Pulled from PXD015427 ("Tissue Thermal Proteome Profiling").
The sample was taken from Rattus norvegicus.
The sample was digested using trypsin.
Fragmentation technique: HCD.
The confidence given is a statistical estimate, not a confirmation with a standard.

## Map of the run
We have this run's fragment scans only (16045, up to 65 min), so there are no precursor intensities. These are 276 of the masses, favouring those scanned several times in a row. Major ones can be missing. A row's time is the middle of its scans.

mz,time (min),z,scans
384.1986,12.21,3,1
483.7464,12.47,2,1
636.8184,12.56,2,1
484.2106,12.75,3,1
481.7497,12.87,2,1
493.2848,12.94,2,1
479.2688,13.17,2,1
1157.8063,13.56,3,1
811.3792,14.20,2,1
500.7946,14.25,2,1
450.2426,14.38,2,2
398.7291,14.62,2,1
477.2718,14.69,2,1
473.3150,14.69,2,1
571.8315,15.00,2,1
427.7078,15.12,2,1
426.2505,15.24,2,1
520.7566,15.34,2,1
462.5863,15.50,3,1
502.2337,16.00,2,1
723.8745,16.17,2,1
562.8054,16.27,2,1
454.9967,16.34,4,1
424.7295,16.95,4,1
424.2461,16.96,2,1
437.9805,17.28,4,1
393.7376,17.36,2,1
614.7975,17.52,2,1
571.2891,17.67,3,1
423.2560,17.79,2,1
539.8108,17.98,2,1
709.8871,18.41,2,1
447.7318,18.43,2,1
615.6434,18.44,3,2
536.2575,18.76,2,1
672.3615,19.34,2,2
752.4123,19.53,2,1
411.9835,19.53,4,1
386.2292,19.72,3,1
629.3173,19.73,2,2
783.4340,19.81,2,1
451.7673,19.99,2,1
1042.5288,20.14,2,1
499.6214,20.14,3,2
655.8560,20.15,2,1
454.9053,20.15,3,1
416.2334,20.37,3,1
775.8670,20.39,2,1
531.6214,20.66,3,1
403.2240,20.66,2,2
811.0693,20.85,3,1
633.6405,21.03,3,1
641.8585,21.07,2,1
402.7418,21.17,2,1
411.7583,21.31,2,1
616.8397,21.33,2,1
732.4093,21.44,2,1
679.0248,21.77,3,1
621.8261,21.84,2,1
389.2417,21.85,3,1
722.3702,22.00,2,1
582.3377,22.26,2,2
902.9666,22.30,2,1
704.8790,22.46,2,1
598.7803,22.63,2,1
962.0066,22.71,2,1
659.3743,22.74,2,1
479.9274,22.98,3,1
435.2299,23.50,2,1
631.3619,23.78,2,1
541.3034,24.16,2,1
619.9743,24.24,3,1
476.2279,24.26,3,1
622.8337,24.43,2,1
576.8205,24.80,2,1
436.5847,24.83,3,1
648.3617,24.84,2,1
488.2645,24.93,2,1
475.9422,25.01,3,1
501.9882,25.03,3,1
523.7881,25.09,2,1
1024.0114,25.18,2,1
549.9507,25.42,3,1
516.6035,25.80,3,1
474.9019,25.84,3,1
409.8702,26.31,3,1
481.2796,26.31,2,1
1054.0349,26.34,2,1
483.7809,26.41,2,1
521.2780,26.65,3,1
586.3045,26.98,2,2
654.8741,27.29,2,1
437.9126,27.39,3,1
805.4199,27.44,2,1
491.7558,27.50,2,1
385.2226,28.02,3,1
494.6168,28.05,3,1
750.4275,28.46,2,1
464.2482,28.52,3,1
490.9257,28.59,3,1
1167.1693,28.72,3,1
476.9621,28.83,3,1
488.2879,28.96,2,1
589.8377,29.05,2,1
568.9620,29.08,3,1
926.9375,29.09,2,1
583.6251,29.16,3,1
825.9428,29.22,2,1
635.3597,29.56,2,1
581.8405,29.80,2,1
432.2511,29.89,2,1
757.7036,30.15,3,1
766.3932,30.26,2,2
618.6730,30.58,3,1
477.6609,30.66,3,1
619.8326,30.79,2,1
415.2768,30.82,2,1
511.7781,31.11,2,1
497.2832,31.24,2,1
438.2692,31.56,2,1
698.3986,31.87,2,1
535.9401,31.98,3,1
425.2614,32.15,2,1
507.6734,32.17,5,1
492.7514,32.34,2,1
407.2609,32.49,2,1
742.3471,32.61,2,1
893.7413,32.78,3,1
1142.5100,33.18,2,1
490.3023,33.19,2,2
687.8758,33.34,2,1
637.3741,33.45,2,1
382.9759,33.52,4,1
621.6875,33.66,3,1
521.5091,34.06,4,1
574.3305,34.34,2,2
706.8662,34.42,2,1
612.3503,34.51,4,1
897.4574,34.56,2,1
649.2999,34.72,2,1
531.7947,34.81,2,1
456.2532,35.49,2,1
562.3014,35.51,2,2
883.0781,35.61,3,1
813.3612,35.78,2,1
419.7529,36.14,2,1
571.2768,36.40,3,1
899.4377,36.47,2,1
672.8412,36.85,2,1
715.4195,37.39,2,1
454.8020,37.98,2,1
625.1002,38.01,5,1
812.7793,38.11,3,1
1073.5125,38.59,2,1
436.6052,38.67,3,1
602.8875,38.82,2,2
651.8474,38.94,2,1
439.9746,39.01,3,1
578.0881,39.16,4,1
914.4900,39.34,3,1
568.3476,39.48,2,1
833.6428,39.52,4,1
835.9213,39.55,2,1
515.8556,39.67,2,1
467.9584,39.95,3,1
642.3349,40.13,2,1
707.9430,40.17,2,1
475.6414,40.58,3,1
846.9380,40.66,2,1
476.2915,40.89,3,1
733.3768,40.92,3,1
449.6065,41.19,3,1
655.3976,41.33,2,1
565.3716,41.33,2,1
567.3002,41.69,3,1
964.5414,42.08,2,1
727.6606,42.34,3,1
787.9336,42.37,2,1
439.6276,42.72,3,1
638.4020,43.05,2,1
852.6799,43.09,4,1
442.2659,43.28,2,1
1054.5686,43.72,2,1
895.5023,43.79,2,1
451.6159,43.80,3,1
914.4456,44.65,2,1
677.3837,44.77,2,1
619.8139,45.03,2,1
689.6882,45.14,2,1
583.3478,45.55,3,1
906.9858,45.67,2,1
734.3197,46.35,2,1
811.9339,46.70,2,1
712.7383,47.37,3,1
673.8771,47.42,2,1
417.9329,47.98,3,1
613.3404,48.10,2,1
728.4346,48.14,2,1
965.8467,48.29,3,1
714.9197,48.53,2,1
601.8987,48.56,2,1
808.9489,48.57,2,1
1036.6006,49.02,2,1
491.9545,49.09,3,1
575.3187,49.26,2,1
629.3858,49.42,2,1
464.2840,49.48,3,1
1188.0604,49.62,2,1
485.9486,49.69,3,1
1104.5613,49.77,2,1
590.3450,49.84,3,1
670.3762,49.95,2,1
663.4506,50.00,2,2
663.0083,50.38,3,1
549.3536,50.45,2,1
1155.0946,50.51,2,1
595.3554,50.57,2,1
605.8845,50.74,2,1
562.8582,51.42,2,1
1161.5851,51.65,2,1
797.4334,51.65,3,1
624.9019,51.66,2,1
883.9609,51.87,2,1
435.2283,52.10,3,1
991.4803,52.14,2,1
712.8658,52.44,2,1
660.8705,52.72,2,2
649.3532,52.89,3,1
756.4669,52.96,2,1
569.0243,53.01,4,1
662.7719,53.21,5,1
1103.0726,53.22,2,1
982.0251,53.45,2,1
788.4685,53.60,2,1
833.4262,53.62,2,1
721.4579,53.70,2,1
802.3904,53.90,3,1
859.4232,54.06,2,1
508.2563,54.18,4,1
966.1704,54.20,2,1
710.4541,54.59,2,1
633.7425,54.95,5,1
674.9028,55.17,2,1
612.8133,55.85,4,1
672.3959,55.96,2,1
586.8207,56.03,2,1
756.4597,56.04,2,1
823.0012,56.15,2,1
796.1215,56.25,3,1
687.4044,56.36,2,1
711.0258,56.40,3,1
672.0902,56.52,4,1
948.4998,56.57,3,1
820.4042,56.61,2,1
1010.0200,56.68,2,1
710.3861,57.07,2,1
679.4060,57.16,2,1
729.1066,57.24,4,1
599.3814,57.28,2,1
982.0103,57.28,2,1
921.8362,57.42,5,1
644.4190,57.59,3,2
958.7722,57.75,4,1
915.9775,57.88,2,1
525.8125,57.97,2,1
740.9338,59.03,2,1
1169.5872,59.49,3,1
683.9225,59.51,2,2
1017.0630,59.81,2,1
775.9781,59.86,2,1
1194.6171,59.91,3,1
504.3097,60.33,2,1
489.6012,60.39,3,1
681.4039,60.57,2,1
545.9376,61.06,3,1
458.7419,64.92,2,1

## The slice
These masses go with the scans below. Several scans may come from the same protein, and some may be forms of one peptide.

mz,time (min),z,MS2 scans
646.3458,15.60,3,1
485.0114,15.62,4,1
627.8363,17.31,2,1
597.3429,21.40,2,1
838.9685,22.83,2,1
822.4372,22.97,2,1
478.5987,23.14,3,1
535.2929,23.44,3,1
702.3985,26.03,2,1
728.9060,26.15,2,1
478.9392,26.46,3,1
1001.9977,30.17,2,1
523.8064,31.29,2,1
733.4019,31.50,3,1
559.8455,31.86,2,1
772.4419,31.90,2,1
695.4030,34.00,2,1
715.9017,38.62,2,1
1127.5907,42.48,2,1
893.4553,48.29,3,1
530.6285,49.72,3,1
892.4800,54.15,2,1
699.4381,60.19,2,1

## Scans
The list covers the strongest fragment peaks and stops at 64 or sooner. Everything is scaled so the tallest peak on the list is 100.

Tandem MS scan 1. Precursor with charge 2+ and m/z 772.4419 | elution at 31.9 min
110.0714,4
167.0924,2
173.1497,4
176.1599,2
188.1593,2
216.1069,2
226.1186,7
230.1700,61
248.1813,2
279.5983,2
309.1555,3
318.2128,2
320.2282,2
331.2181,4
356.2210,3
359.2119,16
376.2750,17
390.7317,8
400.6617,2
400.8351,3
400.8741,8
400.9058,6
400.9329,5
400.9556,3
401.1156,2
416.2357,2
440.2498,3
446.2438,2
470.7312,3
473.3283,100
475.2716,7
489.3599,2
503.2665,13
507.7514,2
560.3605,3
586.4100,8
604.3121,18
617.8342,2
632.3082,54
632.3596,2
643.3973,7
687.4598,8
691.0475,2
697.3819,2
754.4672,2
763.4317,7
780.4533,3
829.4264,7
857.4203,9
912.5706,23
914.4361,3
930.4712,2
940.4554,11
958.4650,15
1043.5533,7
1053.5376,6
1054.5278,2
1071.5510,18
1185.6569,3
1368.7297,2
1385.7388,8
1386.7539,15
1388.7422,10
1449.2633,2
Interpretation: [TMT6plex]-EGSEPQTLPK[TMT6plex] (0.99)
From: Calpastatin (Cast, P27321)
Ion assignments: 376.2750 is y1, 473.3283 is y2, 586.4100 is y3, 687.4598 is y4, 912.5706 is y6, 1185.6569 is y9, 359.2119 is b1, 416.2357 is b2, 503.2665 is b3, 632.3082 is b4, 857.4203 is b6, 958.4650 is b7, 1071.5510 is b8, 940.4554 is b7-H2O, 1053.5376 is b8-H2O, 1054.5278 is b8-NH3, 331.2181 is a1, 475.2716 is a3, 604.3121 is a4, 829.4264 is a6, 930.4712 is a7, 1043.5533 is a8, 763.4317 is precursor-H2O^2, 226.1186 is int PQ, 440.2498 is int PQTL, 230.1700 is whole tag

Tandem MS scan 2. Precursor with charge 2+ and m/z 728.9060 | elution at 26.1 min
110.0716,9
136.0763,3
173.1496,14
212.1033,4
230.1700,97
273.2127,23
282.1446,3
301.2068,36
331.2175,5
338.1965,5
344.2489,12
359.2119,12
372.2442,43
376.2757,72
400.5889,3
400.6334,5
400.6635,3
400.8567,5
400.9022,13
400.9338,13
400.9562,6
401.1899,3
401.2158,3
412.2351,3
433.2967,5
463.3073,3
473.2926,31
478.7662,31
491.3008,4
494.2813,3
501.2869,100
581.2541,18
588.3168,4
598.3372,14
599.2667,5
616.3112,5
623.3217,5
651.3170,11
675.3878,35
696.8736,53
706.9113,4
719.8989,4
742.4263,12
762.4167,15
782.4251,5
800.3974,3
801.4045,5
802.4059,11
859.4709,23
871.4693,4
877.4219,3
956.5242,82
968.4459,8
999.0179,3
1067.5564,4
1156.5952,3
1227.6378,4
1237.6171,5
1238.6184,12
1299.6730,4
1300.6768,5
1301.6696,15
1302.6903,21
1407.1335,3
Interpretation: [TMT6plex]-AAEPPSPSDK[TMT6plex] (0.99)
From: ATP-dependent RNA helicase SUPV3L1, mitochondrial (Supv3l1, Q5EBA1)
Ion assignments: 376.2757 is y1, 491.3008 is y2, 675.3878 is y4, 762.4167 is y5, 859.4709 is y6, 956.5242 is y7, 478.7662 is y7^2, 1156.5952 is y9, 301.2068 is b1, 372.2442 is b2, 501.2869 is b3, 598.3372 is b4, 782.4251 is b6, 1067.5564 is y8-H2O, 273.2127 is a1, 344.2489 is a2, 473.2926 is a3, 719.8989 is precursor-H2O^2, 282.1446 is int PPS, 581.2541 is int PPSPSD, 230.1700 is whole tag

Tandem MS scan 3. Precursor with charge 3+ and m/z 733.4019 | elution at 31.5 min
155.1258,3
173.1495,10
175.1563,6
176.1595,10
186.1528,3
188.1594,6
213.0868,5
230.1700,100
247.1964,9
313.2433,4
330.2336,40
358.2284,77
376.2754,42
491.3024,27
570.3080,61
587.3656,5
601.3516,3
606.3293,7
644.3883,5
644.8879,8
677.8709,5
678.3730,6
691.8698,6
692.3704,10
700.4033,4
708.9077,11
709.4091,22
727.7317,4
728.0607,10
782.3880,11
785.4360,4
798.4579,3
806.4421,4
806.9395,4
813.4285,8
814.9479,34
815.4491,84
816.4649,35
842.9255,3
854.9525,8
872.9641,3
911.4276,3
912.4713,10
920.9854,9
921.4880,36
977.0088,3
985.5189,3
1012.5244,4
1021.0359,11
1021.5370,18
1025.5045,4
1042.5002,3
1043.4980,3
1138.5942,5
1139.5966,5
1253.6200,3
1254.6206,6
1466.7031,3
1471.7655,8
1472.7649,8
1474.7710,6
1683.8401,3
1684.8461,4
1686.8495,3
Interpretation: [TMT6plex]-QPDPDENK[TMT6plex]PLDDK[TMT6plex] (0.99)
From: Calpastatin (Cast, P27321)
Ion assignments: 376.2754 is y1, 491.3024 is y2, 606.3293 is y3, 816.4649 is y5, 587.3656 is y6^2, 644.3883 is y7^2, 708.9077 is y8^2, 814.9479 is y10^2, 920.9854 is y12^2, 358.2284 is b1, 570.3080 is b3, 782.3880 is b5, 911.4276 is b6, 691.8698 is b8^2, 798.4579 is y5-H2O, 806.4421 is y10-NH3^2, 912.4713 is y12-NH3^2, 330.2336 is a1, 727.7317 is precursor-NH3^3, 213.0868 is int PD, 601.3516 is int ENK[TMT6plex], 813.4285 is int PDENK[TMT6plex], 230.1700 is whole tag, 692.3704 is b8^2+i, 728.0607 is precursor-NH3^3+i, 806.9395 is y10-NH3^2+i

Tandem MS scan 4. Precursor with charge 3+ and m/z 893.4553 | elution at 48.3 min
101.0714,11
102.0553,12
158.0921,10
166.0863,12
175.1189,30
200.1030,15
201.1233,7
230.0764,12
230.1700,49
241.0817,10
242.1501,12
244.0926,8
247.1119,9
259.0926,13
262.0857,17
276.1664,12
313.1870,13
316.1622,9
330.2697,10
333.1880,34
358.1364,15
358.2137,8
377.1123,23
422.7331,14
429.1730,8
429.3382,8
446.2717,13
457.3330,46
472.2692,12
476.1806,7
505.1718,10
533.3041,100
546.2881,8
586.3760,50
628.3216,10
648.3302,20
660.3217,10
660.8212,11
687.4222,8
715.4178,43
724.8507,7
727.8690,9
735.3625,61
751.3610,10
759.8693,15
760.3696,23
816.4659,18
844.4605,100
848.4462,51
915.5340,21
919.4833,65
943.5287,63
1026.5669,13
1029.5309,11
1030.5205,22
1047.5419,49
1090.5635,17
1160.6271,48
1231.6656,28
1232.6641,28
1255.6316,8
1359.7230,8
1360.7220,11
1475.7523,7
Interpretation: K[TMT6plex]VEEEVM[Oxidation]NDQALQALSDSLGTR (0.98)
From: Calpastatin (Cast, P27321)
Ion assignments: 175.1189 is y1, 276.1664 is y2, 333.1880 is y3, 446.2717 is y4, 533.3041 is y5, 648.3302 is y6, 735.3625 is y7, 848.4462 is y8, 919.4833 is y9, 1047.5419 is y10, 1160.6271 is y11, 1231.6656 is y12, 1359.7230 is y13, 457.3330 is b2, 586.3760 is b3, 715.4178 is b4, 358.2137 is b4^2, 844.4605 is b5, 422.7331 is b5^2, 943.5287 is b6, 472.2692 is b6^2, 1090.5635 is b7, 660.3217 is b9^2, 759.8693 is b11^2, 158.0921 is y1-NH3, 316.1622 is y3-NH3, 1029.5309 is y10-H2O, 1030.5205 is y10-NH3, 1026.5669 is b7-CH4SO, 1255.6316 is b9-CH4SO, 751.3610 is b11-NH3^2, 330.2697 is a1, 429.3382 is a2, 687.4222 is a4, 816.4659 is a5, 915.5340 is a6, 200.1030 is int QA, 201.1233 is int LS, 230.0764 is int ND, 241.0817 is int EE-H2O, 242.1501 is int LQ, 244.0926 is int DQ, 247.1119 is int VM[Oxidation], 259.0926 is int EE, 262.0857 is int M[Oxidation]N, 313.1870 is int QAL, 358.1364 is int NDQ, 377.1123 is int M[Oxidation]ND, 429.1730 is int NDQA, 476.1806 is int VM[Oxidation]ND, 505.1718 is int M[Oxidation]NDQ, 101.0714 is Q immonium, 102.0553 is E immonium, 230.1700 is whole tag, 660.8212 is b9^2+i, 760.3696 is b11^2+i, 1232.6641 is y12+i, 1360.7220 is y13+i

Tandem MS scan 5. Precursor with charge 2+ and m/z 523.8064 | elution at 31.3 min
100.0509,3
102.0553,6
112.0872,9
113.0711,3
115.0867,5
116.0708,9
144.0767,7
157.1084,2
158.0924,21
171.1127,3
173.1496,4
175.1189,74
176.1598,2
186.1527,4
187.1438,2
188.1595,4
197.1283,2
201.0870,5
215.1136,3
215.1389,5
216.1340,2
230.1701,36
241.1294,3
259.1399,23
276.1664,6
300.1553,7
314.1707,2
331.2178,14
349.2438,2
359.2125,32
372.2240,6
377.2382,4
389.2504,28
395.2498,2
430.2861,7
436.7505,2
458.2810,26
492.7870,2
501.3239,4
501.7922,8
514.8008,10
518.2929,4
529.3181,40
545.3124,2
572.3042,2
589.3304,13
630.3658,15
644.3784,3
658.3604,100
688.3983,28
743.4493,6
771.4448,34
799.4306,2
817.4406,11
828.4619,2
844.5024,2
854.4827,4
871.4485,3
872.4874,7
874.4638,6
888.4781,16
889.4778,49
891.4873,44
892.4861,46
Interpretation: [TMT6plex]-EVAELTR (0.99)
From: Spectrin beta chain (Sptbn1, A6JQC5)
Ion assignments: 175.1189 is y1, 276.1664 is y2, 389.2504 is y3, 518.2929 is y4, 589.3304 is y5, 688.3983 is y6, 359.2125 is b1, 458.2810 is b2, 529.3181 is b3, 658.3604 is b4, 771.4448 is b5, 872.4874 is b6, 157.1084 is y1-H2O, 158.0924 is y1-NH3, 259.1399 is y2-NH3, 372.2240 is y3-NH3, 572.3042 is y5-NH3, 854.4827 is b6-H2O, 331.2178 is a1, 430.2861 is a2, 501.3239 is a3, 630.3658 is a4, 743.4493 is a5, 844.5024 is a6, 514.8008 is precursor-H2O^2, 171.1127 is int VA, 187.1438 is int LT-CO, 197.1283 is int LT-H2O, 201.0870 is int AE, 215.1389 is int LT, 300.1553 is int VAE, 314.1707 is int AEL, 102.0553 is E immonium, 112.0872 is R-NH3 immonium, 230.1701 is whole tag

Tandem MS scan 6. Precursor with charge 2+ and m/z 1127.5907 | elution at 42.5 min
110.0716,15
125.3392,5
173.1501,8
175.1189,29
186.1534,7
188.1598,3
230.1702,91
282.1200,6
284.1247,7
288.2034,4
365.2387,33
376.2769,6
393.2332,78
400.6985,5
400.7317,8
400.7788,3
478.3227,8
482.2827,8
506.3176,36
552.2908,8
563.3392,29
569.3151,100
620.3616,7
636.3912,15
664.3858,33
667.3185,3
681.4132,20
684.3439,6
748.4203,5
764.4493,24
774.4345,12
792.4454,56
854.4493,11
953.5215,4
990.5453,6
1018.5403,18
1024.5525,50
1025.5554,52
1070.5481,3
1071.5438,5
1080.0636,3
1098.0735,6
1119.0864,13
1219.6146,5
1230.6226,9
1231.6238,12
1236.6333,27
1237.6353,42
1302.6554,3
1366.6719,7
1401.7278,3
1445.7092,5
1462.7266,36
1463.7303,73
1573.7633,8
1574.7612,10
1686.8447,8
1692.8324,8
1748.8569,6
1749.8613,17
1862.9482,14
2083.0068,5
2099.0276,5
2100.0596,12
Interpretation: [TMT6plex]-YLGTQPEPDAVGLDSGHIR (0.99)
From: Thiosulfate sulfurtransferase (Tst, P24329)
Ion assignments: 175.1189 is y1, 288.2034 is y2, 482.2827 is y4, 569.3151 is y5, 684.3439 is y6, 854.4493 is y8, 953.5215 is y9, 1024.5525 is y10, 1236.6333 is y12, 1462.7266 is y14, 1748.8569 is y17, 393.2332 is b1, 506.3176 is b2, 563.3392 is b3, 664.3858 is b4, 792.4454 is b5, 1018.5403 is b7, 1230.6226 is b9, 552.2908 is y5-NH3, 667.3185 is y6-NH3, 1219.6146 is y12-NH3, 1445.7092 is y14-NH3, 1573.7633 is y15-NH3, 774.4345 is b5-H2O, 365.2387 is a1, 478.3227 is a2, 636.3912 is a4, 764.4493 is a5, 990.5453 is a7, 282.1200 is int SGH, 284.1247 is int PDA, 110.0716 is H immonium, 230.1702 is whole tag, 1025.5554 is y10+i, 1231.6238 is b9+i, 1574.7612 is y15-NH3+i

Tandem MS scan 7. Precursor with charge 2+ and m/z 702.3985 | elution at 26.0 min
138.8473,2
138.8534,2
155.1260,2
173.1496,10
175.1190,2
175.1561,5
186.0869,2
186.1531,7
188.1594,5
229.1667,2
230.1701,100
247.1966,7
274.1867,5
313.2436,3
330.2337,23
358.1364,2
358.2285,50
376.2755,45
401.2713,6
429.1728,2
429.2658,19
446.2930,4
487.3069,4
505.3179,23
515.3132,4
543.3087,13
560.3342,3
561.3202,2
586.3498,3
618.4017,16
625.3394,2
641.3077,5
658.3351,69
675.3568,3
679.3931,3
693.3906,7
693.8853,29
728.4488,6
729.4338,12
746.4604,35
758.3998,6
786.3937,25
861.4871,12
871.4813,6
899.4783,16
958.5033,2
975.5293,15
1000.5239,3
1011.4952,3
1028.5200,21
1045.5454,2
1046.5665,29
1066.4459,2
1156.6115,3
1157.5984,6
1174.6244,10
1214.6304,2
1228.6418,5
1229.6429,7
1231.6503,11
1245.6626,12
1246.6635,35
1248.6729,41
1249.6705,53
Interpretation: [TMT6plex]-QANDQLEK[TMT6plex] (0.99)
From: Rab GTPase-binding effector protein 1 (Rabep1, O35550)
Ion assignments: 376.2755 is y1, 505.3179 is y2, 618.4017 is y3, 746.4604 is y4, 861.4871 is y5, 975.5293 is y6, 1046.5665 is y7, 358.2285 is b1, 429.2658 is b2, 543.3087 is b3, 658.3351 is b4, 786.3937 is b5, 899.4783 is b6, 1028.5200 is b7, 487.3069 is y2-H2O, 728.4488 is y4-H2O, 729.4338 is y4-NH3, 958.5033 is y6-NH3, 641.3077 is b4-NH3, 1011.4952 is b7-NH3, 330.2337 is a1, 401.2713 is a2, 515.3132 is a3, 758.3998 is a5, 871.4813 is a6, 1000.5239 is a7, 693.3906 is precursor-H2O^2, 693.8853 is precursor-NH3^2, 186.0869 is int AN, 358.1364 is int NDQ, 429.1728 is int ANDQ, 230.1701 is whole tag

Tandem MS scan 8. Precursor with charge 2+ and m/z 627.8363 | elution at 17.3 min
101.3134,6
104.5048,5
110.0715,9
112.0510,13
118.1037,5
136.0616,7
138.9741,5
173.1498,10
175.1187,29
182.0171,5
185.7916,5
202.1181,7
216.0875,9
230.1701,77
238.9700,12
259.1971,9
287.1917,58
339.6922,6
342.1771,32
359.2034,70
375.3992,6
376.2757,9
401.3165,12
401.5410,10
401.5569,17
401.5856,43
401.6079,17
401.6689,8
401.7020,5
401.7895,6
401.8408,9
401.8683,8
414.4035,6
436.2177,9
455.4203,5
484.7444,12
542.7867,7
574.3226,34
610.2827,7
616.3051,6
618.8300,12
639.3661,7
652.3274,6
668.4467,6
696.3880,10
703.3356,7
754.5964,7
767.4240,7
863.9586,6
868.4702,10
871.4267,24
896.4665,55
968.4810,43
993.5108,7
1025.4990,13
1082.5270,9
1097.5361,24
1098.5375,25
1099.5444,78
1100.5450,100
Interpretation: [TMT6plex]-GPPASGAEPSR (0.99)
From: Serine/threonine-protein kinase A-Raf (Araf, P14056)
Ion assignments: 175.1187 is y1, 359.2034 is y3, 616.3051 is y6, 703.3356 is y7, 871.4267 is y9, 436.2177 is y9^2, 968.4810 is y10, 484.7444 is y10^2, 287.1917 is b1, 639.3661 is b5, 696.3880 is b6, 767.4240 is b7, 896.4665 is b8, 993.5108 is b9, 342.1771 is y3-NH3, 259.1971 is a1, 868.4702 is a8, 618.8300 is precursor-H2O^2, 230.1701 is whole tag

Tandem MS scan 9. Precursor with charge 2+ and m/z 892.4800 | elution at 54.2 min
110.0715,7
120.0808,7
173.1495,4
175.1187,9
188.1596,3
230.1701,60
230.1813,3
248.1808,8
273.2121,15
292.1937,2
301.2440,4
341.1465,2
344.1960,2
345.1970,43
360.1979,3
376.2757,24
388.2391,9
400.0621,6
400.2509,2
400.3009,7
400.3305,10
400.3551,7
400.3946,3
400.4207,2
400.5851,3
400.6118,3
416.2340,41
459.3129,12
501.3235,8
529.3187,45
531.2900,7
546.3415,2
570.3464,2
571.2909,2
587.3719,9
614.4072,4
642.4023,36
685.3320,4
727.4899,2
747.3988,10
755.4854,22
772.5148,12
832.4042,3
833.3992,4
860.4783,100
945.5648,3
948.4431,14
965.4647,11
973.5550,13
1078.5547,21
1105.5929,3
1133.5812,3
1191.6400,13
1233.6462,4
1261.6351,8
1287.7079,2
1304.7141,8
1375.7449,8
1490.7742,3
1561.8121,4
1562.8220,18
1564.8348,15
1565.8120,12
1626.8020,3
Interpretation: [TMT6plex]-DALLLW[Dioxidation]C[Carbamidomethyl]QM[Oxidation]K[TMT6plex] (0.90)
From: Spectrin beta chain (Sptbn1, A6JQC5)
Ion assignments: 376.2757 is y1, 345.1970 is b1, 416.2340 is b2, 529.3187 is b3, 642.4023 is b4, 755.4854 is b5, 973.5550 is b6, 1133.5812 is b7, 1261.6351 is b8, 459.3129 is y2-CH4SO, 587.3719 is y3-CH4SO, 747.3988 is y4-CH4SO, 965.4647 is y5-CH4SO, 1078.5547 is y6-CH4SO, 1191.6400 is y7-CH4SO, 1304.7141 is y8-CH4SO, 388.2391 is a2, 501.3235 is a3, 614.4072 is a4, 727.4899 is a5, 945.5648 is a6, 1105.5929 is a7, 1233.6462 is a8, 860.4783 is precursor-CH4SO^2, 230.1701 is whole tag

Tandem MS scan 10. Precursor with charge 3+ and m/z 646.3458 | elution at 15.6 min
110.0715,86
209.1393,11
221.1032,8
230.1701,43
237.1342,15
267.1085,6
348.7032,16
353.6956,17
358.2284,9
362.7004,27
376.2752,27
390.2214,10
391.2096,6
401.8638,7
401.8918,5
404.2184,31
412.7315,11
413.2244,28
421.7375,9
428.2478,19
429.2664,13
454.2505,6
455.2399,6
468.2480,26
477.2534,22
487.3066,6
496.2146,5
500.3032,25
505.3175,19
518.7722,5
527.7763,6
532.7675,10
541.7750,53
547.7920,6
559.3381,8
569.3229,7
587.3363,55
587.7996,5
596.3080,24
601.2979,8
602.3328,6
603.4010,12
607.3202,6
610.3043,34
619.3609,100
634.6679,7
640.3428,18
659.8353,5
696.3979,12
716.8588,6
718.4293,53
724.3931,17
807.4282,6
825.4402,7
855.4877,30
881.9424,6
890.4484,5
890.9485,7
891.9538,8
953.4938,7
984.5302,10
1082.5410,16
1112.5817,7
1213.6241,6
Interpretation: [TMT6plex]-GAAASHTQEHVNEK[TMT6plex] (0.99)
From: Calpastatin (Cast, P27321)
Ion assignments: 376.2752 is y1, 505.3175 is y2, 619.3609 is y3, 718.4293 is y4, 855.4877 is y5, 428.2478 is y5^2, 984.5302 is y6, 1112.5817 is y7, 607.3202 is y8^2, 358.2284 is b2, 429.2664 is b3, 500.3032 is b4, 587.3363 is b5, 724.3931 is b6, 362.7004 is b6^2, 825.4402 is b7, 413.2244 is b7^2, 953.4938 is b8, 477.2534 is b8^2, 1082.5410 is b9, 541.7750 is b9^2, 610.3043 is b10^2, 659.8353 is b11^2, 716.8588 is b12^2, 487.3066 is y2-H2O, 602.3328 is y3-NH3, 547.7920 is y7-H2O^2, 569.3229 is b5-H2O, 353.6956 is b6-H2O^2, 807.4282 is b7-H2O, 404.2184 is b7-H2O^2, 468.2480 is b8-H2O^2, 532.7675 is b9-H2O^2, 601.2979 is b10-H2O^2, 559.3381 is a5, 696.3979 is a6, 640.3428 is precursor-H2O^3, 209.1393 is int HV-CO, 237.1342 is int HV, 267.1085 is int EH, 496.2146 is int HTQE, 110.0715 is H immonium, 230.1701 is whole tag

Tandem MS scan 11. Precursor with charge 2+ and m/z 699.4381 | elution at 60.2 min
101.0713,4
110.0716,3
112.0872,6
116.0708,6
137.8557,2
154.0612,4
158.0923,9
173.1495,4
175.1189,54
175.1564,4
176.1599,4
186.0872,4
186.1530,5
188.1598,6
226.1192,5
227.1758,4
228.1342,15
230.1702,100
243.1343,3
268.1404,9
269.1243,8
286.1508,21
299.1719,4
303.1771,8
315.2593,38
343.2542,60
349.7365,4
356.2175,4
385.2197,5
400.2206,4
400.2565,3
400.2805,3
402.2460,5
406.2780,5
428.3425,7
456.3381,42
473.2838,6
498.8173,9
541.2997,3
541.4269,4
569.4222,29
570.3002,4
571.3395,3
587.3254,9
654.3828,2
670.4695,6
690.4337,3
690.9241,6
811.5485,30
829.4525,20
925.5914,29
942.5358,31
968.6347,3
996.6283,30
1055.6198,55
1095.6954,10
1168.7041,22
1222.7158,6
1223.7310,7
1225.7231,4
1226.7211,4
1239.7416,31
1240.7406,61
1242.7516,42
Interpretation: [TMT6plex]-LLLELNAVQR (0.99)
From: Paxillin (Pxn, Q66H76)
Ion assignments: 175.1189 is y1, 303.1771 is y2, 402.2460 is y3, 473.2838 is y4, 587.3254 is y5, 829.4525 is y7, 942.5358 is y8, 1055.6198 is y9, 343.2542 is b1, 456.3381 is b2, 569.4222 is b3, 811.5485 is b5, 925.5914 is b6, 996.6283 is b7, 1095.6954 is b8, 158.0923 is y1-NH3, 286.1508 is y2-NH3, 385.2197 is y3-NH3, 570.3002 is y5-NH3, 315.2593 is a1, 428.3425 is a2, 541.4269 is a3, 968.6347 is a7, 690.4337 is precursor-H2O^2, 690.9241 is precursor-NH3^2, 186.0872 is int NA, 227.1758 is int LL, 228.1342 is int LN, 243.1343 is int LE, 299.1719 is int LNA, 356.2175 is int LLE, 101.0713 is Q immonium, 112.0872 is R-NH3 immonium, 230.1702 is whole tag

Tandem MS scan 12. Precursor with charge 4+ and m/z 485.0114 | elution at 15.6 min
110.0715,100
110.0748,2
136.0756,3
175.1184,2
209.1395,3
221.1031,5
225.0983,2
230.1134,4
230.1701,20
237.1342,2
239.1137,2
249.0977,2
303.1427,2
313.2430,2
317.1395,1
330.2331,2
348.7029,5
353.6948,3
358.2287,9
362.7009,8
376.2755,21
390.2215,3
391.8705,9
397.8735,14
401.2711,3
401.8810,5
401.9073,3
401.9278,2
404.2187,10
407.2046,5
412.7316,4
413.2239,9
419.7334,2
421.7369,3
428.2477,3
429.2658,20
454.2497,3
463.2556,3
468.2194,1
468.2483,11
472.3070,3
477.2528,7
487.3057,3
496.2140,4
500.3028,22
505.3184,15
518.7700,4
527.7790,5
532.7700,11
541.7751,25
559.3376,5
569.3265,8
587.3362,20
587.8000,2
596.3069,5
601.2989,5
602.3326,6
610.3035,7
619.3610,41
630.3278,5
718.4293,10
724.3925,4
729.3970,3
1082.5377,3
The same neutral mass as scan 10, at another charge and at about the same time. Recurring here: scan 10's b9, b9^2, b10^2, y1, y2, y3, y4 and y5^2.
Interpretation: [TMT6plex]-GAAASHTQEHVNEK[TMT6plex] (0.99)
From: Calpastatin (Cast, P27321)
Ion assignments: 376.2755 is y1, 505.3184 is y2, 619.3610 is y3, 718.4293 is y4, 428.2477 is y5^2, 358.2287 is b2, 429.2658 is b3, 500.3028 is b4, 587.3362 is b5, 724.3925 is b6, 362.7009 is b6^2, 413.2239 is b7^2, 477.2528 is b8^2, 1082.5377 is b9, 541.7751 is b9^2, 610.3035 is b10^2, 407.2046 is b10^3, 487.3057 is y2-H2O, 602.3326 is y3-NH3, 419.7334 is y5-NH3^2, 569.3265 is b5-H2O, 353.6948 is b6-H2O^2, 404.2187 is b7-H2O^2, 468.2483 is b8-H2O^2, 532.7700 is b9-H2O^2, 601.2989 is b10-H2O^2, 330.2331 is a2, 401.2711 is a3, 472.3070 is a4, 559.3376 is a5, 209.1395 is int HV-CO, 221.1031 is int HT-H2O, 225.0983 is int SH, 230.1134 is int TQ, 237.1342 is int HV, 239.1137 is int HT, 496.2140 is int HTQE, 110.0715 is H immonium, 230.1701 is whole tag

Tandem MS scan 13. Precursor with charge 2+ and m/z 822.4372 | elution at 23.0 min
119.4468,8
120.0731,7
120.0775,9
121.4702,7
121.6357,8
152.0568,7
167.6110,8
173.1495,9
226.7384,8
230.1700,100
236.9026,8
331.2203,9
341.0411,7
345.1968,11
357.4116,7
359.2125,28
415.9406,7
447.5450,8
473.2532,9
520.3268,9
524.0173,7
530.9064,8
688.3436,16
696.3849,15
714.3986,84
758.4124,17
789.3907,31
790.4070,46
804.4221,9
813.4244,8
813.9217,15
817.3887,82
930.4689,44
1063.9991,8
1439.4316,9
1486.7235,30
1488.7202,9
Interpretation: no reliable match

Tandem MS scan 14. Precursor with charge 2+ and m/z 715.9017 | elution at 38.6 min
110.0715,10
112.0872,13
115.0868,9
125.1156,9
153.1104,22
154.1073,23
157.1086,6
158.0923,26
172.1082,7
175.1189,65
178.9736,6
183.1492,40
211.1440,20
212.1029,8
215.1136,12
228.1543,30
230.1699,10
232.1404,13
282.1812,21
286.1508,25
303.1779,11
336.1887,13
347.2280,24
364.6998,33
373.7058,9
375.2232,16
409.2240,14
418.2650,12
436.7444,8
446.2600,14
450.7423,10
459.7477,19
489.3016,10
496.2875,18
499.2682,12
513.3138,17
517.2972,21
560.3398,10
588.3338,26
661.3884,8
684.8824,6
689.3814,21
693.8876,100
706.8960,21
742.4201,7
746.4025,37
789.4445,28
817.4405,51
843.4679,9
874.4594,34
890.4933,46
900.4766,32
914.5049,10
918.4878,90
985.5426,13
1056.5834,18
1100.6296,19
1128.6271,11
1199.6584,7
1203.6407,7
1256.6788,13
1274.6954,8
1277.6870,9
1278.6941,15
Interpretation: [TMT6plex]-LSNC[Carbamidomethyl]LTIPAGR (0.35); alternatively anything else (0.65)
From: RCG28489 (rCG_28489, A6HV89), if the peptide is right
Ion assignments: 175.1189 is y1, 232.1404 is y2, 303.1779 is y3, 513.3138 is y5, 817.4405 is b5, 918.4878 is b6, 1128.6271 is b8, 1199.6584 is b9, 1256.6788 is b10, 157.1086 is y1-H2O, 158.0923 is y1-NH3, 215.1136 is y2-NH3, 286.1508 is y3-NH3, 496.2875 is y5-NH3, 900.4766 is b6-H2O, 789.4445 is a5, 890.4933 is a6, 1100.6296 is a8, 706.8960 is precursor-H2O^2, 282.1812 is int IPA, 112.0872 is R-NH3 immonium, 230.1699 is whole tag

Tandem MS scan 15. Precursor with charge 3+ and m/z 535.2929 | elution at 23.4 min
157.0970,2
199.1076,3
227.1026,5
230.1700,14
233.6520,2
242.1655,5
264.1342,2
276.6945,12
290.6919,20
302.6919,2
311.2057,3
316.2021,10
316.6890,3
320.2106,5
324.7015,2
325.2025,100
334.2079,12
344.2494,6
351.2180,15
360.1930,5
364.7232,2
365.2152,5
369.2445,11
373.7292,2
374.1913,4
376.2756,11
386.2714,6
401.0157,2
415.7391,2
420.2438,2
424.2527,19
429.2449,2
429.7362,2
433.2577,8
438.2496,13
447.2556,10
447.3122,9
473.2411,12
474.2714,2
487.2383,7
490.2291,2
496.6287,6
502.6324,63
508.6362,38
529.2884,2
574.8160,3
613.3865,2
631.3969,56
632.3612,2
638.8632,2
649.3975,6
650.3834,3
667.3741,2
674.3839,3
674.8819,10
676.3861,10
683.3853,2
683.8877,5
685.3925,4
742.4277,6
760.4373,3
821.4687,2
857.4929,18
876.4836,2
Interpretation: [TMT6plex]-RPPS[Phospho]PEPSAK[TMT6plex] (0.99)
From: Spectrin beta chain (Sptbn1, A6JQC5)
Ion assignments: 376.2756 is y1, 447.3122 is y2, 631.3969 is y4, 316.2021 is y4^2, 760.4373 is y5, 857.4929 is y6, 429.2449 is y6^2, 386.2714 is b1, 242.1655 is b2^2, 290.6919 is b3^2, 374.1913 is b4^2, 487.2383 is b6^2, 613.3865 is y4-H2O, 742.4277 is y5-H2O, 420.2438 is y6-H2O^2, 233.6520 is b2-NH3^2, 649.3975 is b4-H3PO4, 325.2025 is b4-H3PO4^2, 373.7292 is b5-H3PO4^2, 438.2496 is b6-H3PO4^2, 502.6324 is precursor-H3PO4^3, 529.2884 is precursor-H2O^3, 199.1076 is int PE-CO, 227.1026 is int PE, 230.1700 is whole tag

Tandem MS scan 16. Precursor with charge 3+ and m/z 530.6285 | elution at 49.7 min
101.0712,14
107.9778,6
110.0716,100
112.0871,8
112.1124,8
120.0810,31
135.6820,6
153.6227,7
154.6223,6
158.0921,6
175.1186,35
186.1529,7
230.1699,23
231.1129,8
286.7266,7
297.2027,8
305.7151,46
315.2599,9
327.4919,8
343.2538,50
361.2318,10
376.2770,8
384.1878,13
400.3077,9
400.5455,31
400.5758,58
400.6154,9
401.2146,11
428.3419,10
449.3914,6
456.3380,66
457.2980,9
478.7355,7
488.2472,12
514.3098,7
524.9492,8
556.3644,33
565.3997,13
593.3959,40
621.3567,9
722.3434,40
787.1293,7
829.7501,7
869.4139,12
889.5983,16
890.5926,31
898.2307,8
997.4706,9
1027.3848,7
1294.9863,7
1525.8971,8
Interpretation: [TMT6plex]-LLHQFSFSPER (0.99)
From: Anaphase-promoting complex subunit 2 (Anapc2, F7EWF8)
Ion assignments: 175.1186 is y1, 401.2146 is y3, 488.2472 is y4, 722.3434 is y6, 869.4139 is y7, 997.4706 is y8, 343.2538 is b1, 456.3380 is b2, 593.3959 is b3, 297.2027 is b3^2, 361.2318 is b4^2, 158.0921 is y1-NH3, 384.1878 is y3-NH3, 315.2599 is a1, 428.3419 is a2, 565.3997 is a3, 524.9492 is precursor-NH3^3, 101.0712 is Q immonium, 110.0716 is H immonium, 112.0871 is R-NH3 immonium, 120.0810 is F immonium, 230.1699 is whole tag

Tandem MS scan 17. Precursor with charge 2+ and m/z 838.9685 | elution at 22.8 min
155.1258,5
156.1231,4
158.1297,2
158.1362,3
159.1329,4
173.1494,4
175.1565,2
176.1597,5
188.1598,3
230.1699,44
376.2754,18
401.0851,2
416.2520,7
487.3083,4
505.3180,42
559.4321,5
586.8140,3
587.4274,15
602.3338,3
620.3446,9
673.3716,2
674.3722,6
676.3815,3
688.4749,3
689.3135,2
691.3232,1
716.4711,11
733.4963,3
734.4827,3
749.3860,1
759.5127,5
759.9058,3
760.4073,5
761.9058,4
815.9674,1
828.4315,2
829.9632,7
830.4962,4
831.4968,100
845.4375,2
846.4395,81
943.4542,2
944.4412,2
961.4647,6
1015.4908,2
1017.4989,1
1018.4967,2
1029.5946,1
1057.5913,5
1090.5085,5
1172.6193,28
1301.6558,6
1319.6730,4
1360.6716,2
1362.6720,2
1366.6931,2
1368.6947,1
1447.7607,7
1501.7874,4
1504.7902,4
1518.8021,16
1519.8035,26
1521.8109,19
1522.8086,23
Interpretation: [TMT6plex]-K[TMT6plex]EDPEDEK[TMT6plex] (0.99)
From: Calpastatin (Cast, P27321)
Ion assignments: 376.2754 is y1, 505.3180 is y2, 620.3446 is y3, 749.3860 is y4, 846.4395 is y5, 961.4647 is y6, 1090.5085 is y7, 587.4274 is b1, 716.4711 is b2, 831.4968 is b3, 1057.5913 is b5, 1172.6193 is b6, 586.8140 is b6^2, 1301.6558 is b7, 487.3083 is y2-H2O, 602.3338 is y3-H2O, 828.4315 is y5-H2O, 943.4542 is y6-H2O, 944.4412 is y6-NH3, 559.4321 is a1, 688.4749 is a2, 1029.5946 is a5, 829.9632 is precursor-H2O^2, 230.1699 is whole tag

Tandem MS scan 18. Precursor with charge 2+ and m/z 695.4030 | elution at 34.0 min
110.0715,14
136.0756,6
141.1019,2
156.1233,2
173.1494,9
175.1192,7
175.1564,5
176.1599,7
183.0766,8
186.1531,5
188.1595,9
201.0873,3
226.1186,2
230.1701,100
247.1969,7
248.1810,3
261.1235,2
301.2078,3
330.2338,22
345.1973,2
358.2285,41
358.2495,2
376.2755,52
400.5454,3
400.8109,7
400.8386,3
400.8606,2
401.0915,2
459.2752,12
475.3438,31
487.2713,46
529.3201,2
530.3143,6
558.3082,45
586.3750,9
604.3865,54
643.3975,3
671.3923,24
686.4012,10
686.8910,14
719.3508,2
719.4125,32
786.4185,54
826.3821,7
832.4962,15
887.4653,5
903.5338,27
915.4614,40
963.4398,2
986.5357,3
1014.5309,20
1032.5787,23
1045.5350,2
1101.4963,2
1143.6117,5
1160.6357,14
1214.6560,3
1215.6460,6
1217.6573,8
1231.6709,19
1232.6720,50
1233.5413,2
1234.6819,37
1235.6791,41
Interpretation: [TMT6plex]-QEAIDEVK[TMT6plex] (0.99)
From: Rab GTPase-binding effector protein 1 (Rabep1, O35550)
Ion assignments: 376.2755 is y1, 475.3438 is y2, 604.3865 is y3, 719.4125 is y4, 832.4962 is y5, 903.5338 is y6, 1032.5787 is y7, 358.2285 is b1, 487.2713 is b2, 558.3082 is b3, 671.3923 is b4, 786.4185 is b5, 915.4614 is b6, 1014.5309 is b7, 586.3750 is y3-H2O, 330.2338 is a1, 459.2752 is a2, 530.3143 is a3, 643.3975 is a4, 887.4653 is a6, 986.5357 is a7, 686.4012 is precursor-H2O^2, 686.8910 is precursor-NH3^2, 183.0766 is int EA-H2O, 201.0873 is int EA, 230.1701 is whole tag

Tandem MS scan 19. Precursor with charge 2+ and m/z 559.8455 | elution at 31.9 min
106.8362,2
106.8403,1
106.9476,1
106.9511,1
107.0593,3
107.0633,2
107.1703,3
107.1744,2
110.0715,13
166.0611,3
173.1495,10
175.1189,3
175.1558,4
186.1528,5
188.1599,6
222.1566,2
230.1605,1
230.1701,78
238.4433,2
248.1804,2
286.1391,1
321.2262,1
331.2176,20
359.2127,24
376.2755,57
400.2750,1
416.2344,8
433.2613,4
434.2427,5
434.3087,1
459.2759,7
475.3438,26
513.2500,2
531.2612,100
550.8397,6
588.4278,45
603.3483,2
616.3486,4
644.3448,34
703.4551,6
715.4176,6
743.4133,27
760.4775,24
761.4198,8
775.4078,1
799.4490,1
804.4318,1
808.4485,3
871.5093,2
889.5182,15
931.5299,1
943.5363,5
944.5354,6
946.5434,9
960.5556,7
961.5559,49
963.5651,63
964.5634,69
Interpretation: no peptide assigned

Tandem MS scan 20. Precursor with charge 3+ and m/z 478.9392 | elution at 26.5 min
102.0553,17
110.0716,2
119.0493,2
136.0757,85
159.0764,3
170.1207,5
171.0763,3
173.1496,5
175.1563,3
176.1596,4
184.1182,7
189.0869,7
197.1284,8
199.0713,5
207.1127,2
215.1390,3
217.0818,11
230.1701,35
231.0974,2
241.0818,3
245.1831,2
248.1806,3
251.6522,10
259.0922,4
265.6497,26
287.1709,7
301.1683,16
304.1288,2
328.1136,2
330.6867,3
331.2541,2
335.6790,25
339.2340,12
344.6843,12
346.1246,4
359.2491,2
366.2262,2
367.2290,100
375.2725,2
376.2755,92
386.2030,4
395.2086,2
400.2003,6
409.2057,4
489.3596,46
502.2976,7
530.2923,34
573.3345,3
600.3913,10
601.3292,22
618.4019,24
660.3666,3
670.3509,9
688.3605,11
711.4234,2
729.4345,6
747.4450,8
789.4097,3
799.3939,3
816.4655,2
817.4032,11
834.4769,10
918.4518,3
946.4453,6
Interpretation: [TMT6plex]-HYASEEIK[TMT6plex] (0.99)
From: Spectrin beta chain (Sptbn1, A6JQC5)
Ion assignments: 376.2755 is y1, 489.3596 is y2, 245.1831 is y2^2, 618.4019 is y3, 747.4450 is y4, 834.4769 is y5, 367.2290 is b1, 184.1182 is b1^2, 530.2923 is b2, 265.6497 is b2^2, 601.3292 is b3, 301.1683 is b3^2, 688.3605 is b4, 344.6843 is b4^2, 817.4032 is b5, 409.2057 is b5^2, 946.4453 is b6, 359.2491 is y1-NH3, 600.3913 is y3-H2O, 729.4345 is y4-H2O, 816.4655 is y5-H2O, 670.3509 is b4-H2O, 335.6790 is b4-H2O^2, 799.3939 is b5-H2O, 400.2003 is b5-H2O^2, 339.2340 is a1, 502.2976 is a2, 573.3345 is a3, 660.3666 is a4, 789.4097 is a5, 918.4518 is a6, 159.0764 is int AS, 189.0869 is int SE-CO, 199.0713 is int SE-H2O, 217.0818 is int SE, 231.0974 is int EE-CO, 241.0818 is int EE-H2O, 259.0922 is int EE, 328.1136 is int SEE-H2O, 346.1246 is int SEE, 102.0553 is E immonium, 110.0716 is H immonium, 136.0757 is Y immonium, 230.1701 is whole tag

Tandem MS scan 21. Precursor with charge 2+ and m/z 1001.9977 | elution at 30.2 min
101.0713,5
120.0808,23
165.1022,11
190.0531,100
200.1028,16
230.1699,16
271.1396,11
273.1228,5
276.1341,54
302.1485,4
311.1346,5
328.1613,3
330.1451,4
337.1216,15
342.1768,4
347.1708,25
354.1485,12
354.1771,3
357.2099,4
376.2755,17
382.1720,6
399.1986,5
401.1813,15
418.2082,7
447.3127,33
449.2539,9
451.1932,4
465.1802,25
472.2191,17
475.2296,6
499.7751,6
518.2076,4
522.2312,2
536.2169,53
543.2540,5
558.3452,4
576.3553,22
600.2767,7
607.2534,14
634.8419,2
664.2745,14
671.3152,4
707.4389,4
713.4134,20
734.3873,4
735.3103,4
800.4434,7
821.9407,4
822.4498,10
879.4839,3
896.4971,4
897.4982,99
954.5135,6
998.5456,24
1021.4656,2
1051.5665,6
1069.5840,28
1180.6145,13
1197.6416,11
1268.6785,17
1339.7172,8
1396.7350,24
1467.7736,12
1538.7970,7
Interpretation: [Acetyl]-M[Oxidation]FQAAGAAQATPSHEAK[TMT6plex] (0.99)
From: LIM domain-containing protein 2 (Limd2, Q4KM31)
Ion assignments: 376.2755 is y1, 447.3127 is y2, 576.3553 is y3, 713.4134 is y4, 800.4434 is y5, 897.4982 is y6, 998.5456 is y7, 1069.5840 is y8, 1197.6416 is y9, 1268.6785 is y10, 634.8419 is y10^2, 1339.7172 is y11, 1396.7350 is y12, 1467.7736 is y13, 734.3873 is y13^2, 1538.7970 is y14, 190.0531 is b1, 337.1216 is b2, 465.1802 is b3, 536.2169 is b4, 607.2534 is b5, 664.2745 is b6, 735.3103 is b7, 558.3452 is y3-H2O, 879.4839 is y6-H2O, 1051.5665 is y8-H2O, 1180.6145 is y9-NH3, 273.1228 is b2-CH4SO, 401.1813 is b3-CH4SO, 472.2191 is b4-CH4SO, 518.2076 is b4-H2O, 543.2540 is b5-CH4SO, 600.2767 is b6-CH4SO, 671.3152 is b7-CH4SO, 200.1028 is int QA, 271.1396 is int QAA, 276.1341 is int FQ, 328.1613 is int QAAG, 342.1768 is int AAQA, 347.1708 is int FQA, 418.2082 is int FQAA, 451.1932 is int PSHE, 522.2312 is int PSHEA, 101.0713 is Q immonium, 120.0808 is F immonium, 230.1699 is whole tag

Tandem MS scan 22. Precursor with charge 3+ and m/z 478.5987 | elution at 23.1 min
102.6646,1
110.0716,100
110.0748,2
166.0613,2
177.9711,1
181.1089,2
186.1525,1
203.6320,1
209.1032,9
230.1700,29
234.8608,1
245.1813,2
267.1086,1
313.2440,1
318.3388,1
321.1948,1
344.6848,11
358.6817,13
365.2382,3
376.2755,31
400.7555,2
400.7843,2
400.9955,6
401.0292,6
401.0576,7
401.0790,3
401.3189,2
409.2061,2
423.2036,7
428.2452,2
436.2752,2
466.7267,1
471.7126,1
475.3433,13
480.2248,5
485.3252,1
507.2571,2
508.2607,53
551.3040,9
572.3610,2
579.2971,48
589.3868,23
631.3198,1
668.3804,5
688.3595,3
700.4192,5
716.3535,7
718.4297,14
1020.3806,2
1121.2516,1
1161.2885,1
Interpretation: [TMT6plex]-YDAHENVK[TMT6plex] (0.99)
From: RAB, member of RAS oncogene family like 2 (Rabl2, A0A0G2QC52)
Ion assignments: 376.2755 is y1, 475.3433 is y2, 589.3868 is y3, 718.4297 is y4, 428.2452 is y5^2, 508.2607 is b2, 579.2971 is b3, 716.3535 is b4, 358.6817 is b4^2, 423.2036 is b5^2, 480.2248 is b6^2, 572.3610 is y3-NH3, 700.4192 is y4-H2O, 471.7126 is b6-NH3^2, 365.2382 is a1, 551.3040 is a3, 688.3595 is a4, 181.1089 is int AH-CO, 209.1032 is int AH, 267.1086 is int HE, 110.0716 is H immonium, 230.1700 is whole tag

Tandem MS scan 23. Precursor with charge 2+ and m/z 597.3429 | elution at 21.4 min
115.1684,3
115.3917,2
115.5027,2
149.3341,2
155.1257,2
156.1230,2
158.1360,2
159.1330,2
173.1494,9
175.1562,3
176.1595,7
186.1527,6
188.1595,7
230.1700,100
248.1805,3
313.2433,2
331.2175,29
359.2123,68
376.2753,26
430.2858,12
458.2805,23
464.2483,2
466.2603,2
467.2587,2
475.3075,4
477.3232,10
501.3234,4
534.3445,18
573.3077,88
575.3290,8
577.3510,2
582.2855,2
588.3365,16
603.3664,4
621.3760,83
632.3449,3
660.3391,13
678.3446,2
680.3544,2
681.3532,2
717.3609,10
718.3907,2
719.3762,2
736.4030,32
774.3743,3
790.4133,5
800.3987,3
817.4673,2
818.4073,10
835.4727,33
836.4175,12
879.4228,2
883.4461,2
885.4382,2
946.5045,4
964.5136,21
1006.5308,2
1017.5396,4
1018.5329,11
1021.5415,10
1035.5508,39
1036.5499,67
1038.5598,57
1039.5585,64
Interpretation: [TMT6plex]-EVDSGTK[TMT6plex] (0.99)
From: LIM domain-containing protein 2 (Limd2, Q4KM31)
Ion assignments: 376.2753 is y1, 477.3232 is y2, 534.3445 is y3, 621.3760 is y4, 736.4030 is y5, 835.4727 is y6, 359.2123 is b1, 458.2805 is b2, 573.3077 is b3, 660.3391 is b4, 717.3609 is b5, 818.4073 is b6, 603.3664 is y4-H2O, 718.3907 is y5-H2O, 719.3762 is y5-NH3, 817.4673 is y6-H2O, 800.3987 is b6-H2O, 331.2175 is a1, 430.2858 is a2, 632.3449 is a4, 790.4133 is a6, 588.3365 is precursor-H2O^2, 230.1700 is whole tag

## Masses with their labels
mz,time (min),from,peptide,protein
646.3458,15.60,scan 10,[TMT6plex]-GAAASHTQEHVNEK[TMT6plex],Cast
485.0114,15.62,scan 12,[TMT6plex]-GAAASHTQEHVNEK[TMT6plex],Cast
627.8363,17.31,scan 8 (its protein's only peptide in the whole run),[TMT6plex]-GPPASGAEPSR,Araf (rests on one peptide)
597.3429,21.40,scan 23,[TMT6plex]-EVDSGTK[TMT6plex],Limd2
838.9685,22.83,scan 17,[TMT6plex]-K[TMT6plex]EDPEDEK[TMT6plex],Cast
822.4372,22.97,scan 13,unknown,-
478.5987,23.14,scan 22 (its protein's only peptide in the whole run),[TMT6plex]-YDAHENVK[TMT6plex],Rabl2 (rests on one peptide)
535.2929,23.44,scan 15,[TMT6plex]-RPPS[Phospho]PEPSAK[TMT6plex],Sptbn1
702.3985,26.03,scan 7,[TMT6plex]-QANDQLEK[TMT6plex],Rabep1
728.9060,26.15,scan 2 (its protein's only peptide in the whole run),[TMT6plex]-AAEPPSPSDK[TMT6plex],Supv3l1 (rests on one peptide)
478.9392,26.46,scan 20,[TMT6plex]-HYASEEIK[TMT6plex],Sptbn1
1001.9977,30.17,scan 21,[Acetyl]-M[Oxidation]FQAAGAAQATPSHEAK[TMT6plex],Limd2
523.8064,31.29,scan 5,[TMT6plex]-EVAELTR,Sptbn1
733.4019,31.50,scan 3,[TMT6plex]-QPDPDENK[TMT6plex]PLDDK[TMT6plex],Cast
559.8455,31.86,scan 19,unknown,-
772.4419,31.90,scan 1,[TMT6plex]-EGSEPQTLPK[TMT6plex],Cast
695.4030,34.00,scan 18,[TMT6plex]-QEAIDEVK[TMT6plex],Rabep1
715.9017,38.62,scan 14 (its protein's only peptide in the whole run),[TMT6plex]-LSNC[Carbamidomethyl]LTIPAGR (only a guess),"RCG28489 (A6HV89), if the peptide is right (rests on one peptide)"
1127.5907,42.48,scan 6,[TMT6plex]-YLGTQPEPDAVGLDSGHIR,Tst
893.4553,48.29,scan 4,K[TMT6plex]VEEEVM[Oxidation]NDQALQALSDSLGTR,Cast
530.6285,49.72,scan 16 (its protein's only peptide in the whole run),[TMT6plex]-LLHQFSFSPER,Anapc2 (rests on one peptide)
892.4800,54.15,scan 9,[TMT6plex]-DALLLW[Dioxidation]C[Carbamidomethyl]QM[Oxidation]K[TMT6plex],Sptbn1
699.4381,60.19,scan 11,[TMT6plex]-LLLELNAVQR,Pxn

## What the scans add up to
- Scans 1, 3, 4, 10, 12 and 17: 5 peptides of Calpastatin (Cast, P27321). These scans cover residues 17-30, 94-103, 317-338, 450-457 and 587-599 of its 713 residues.
- Scans 5, 9, 15 and 20: 4 peptides of Spectrin beta chain (Sptbn1, A6JQC5). These scans cover residues 177-186, 833-839, 1982-1989 and 2099-2108 of its 2363 residues.
- Scans 7 and 18: 2 peptides of Rab GTPase-binding effector protein 1 (Rabep1, O35550). These scans cover residues 100-107 and 566-573 of its 862 residues.
- Scans 21 and 23: 2 peptides of LIM domain-containing protein 2 (Limd2, Q4KM31). These scans cover residues 1-17 and 120-126 of its 128 residues.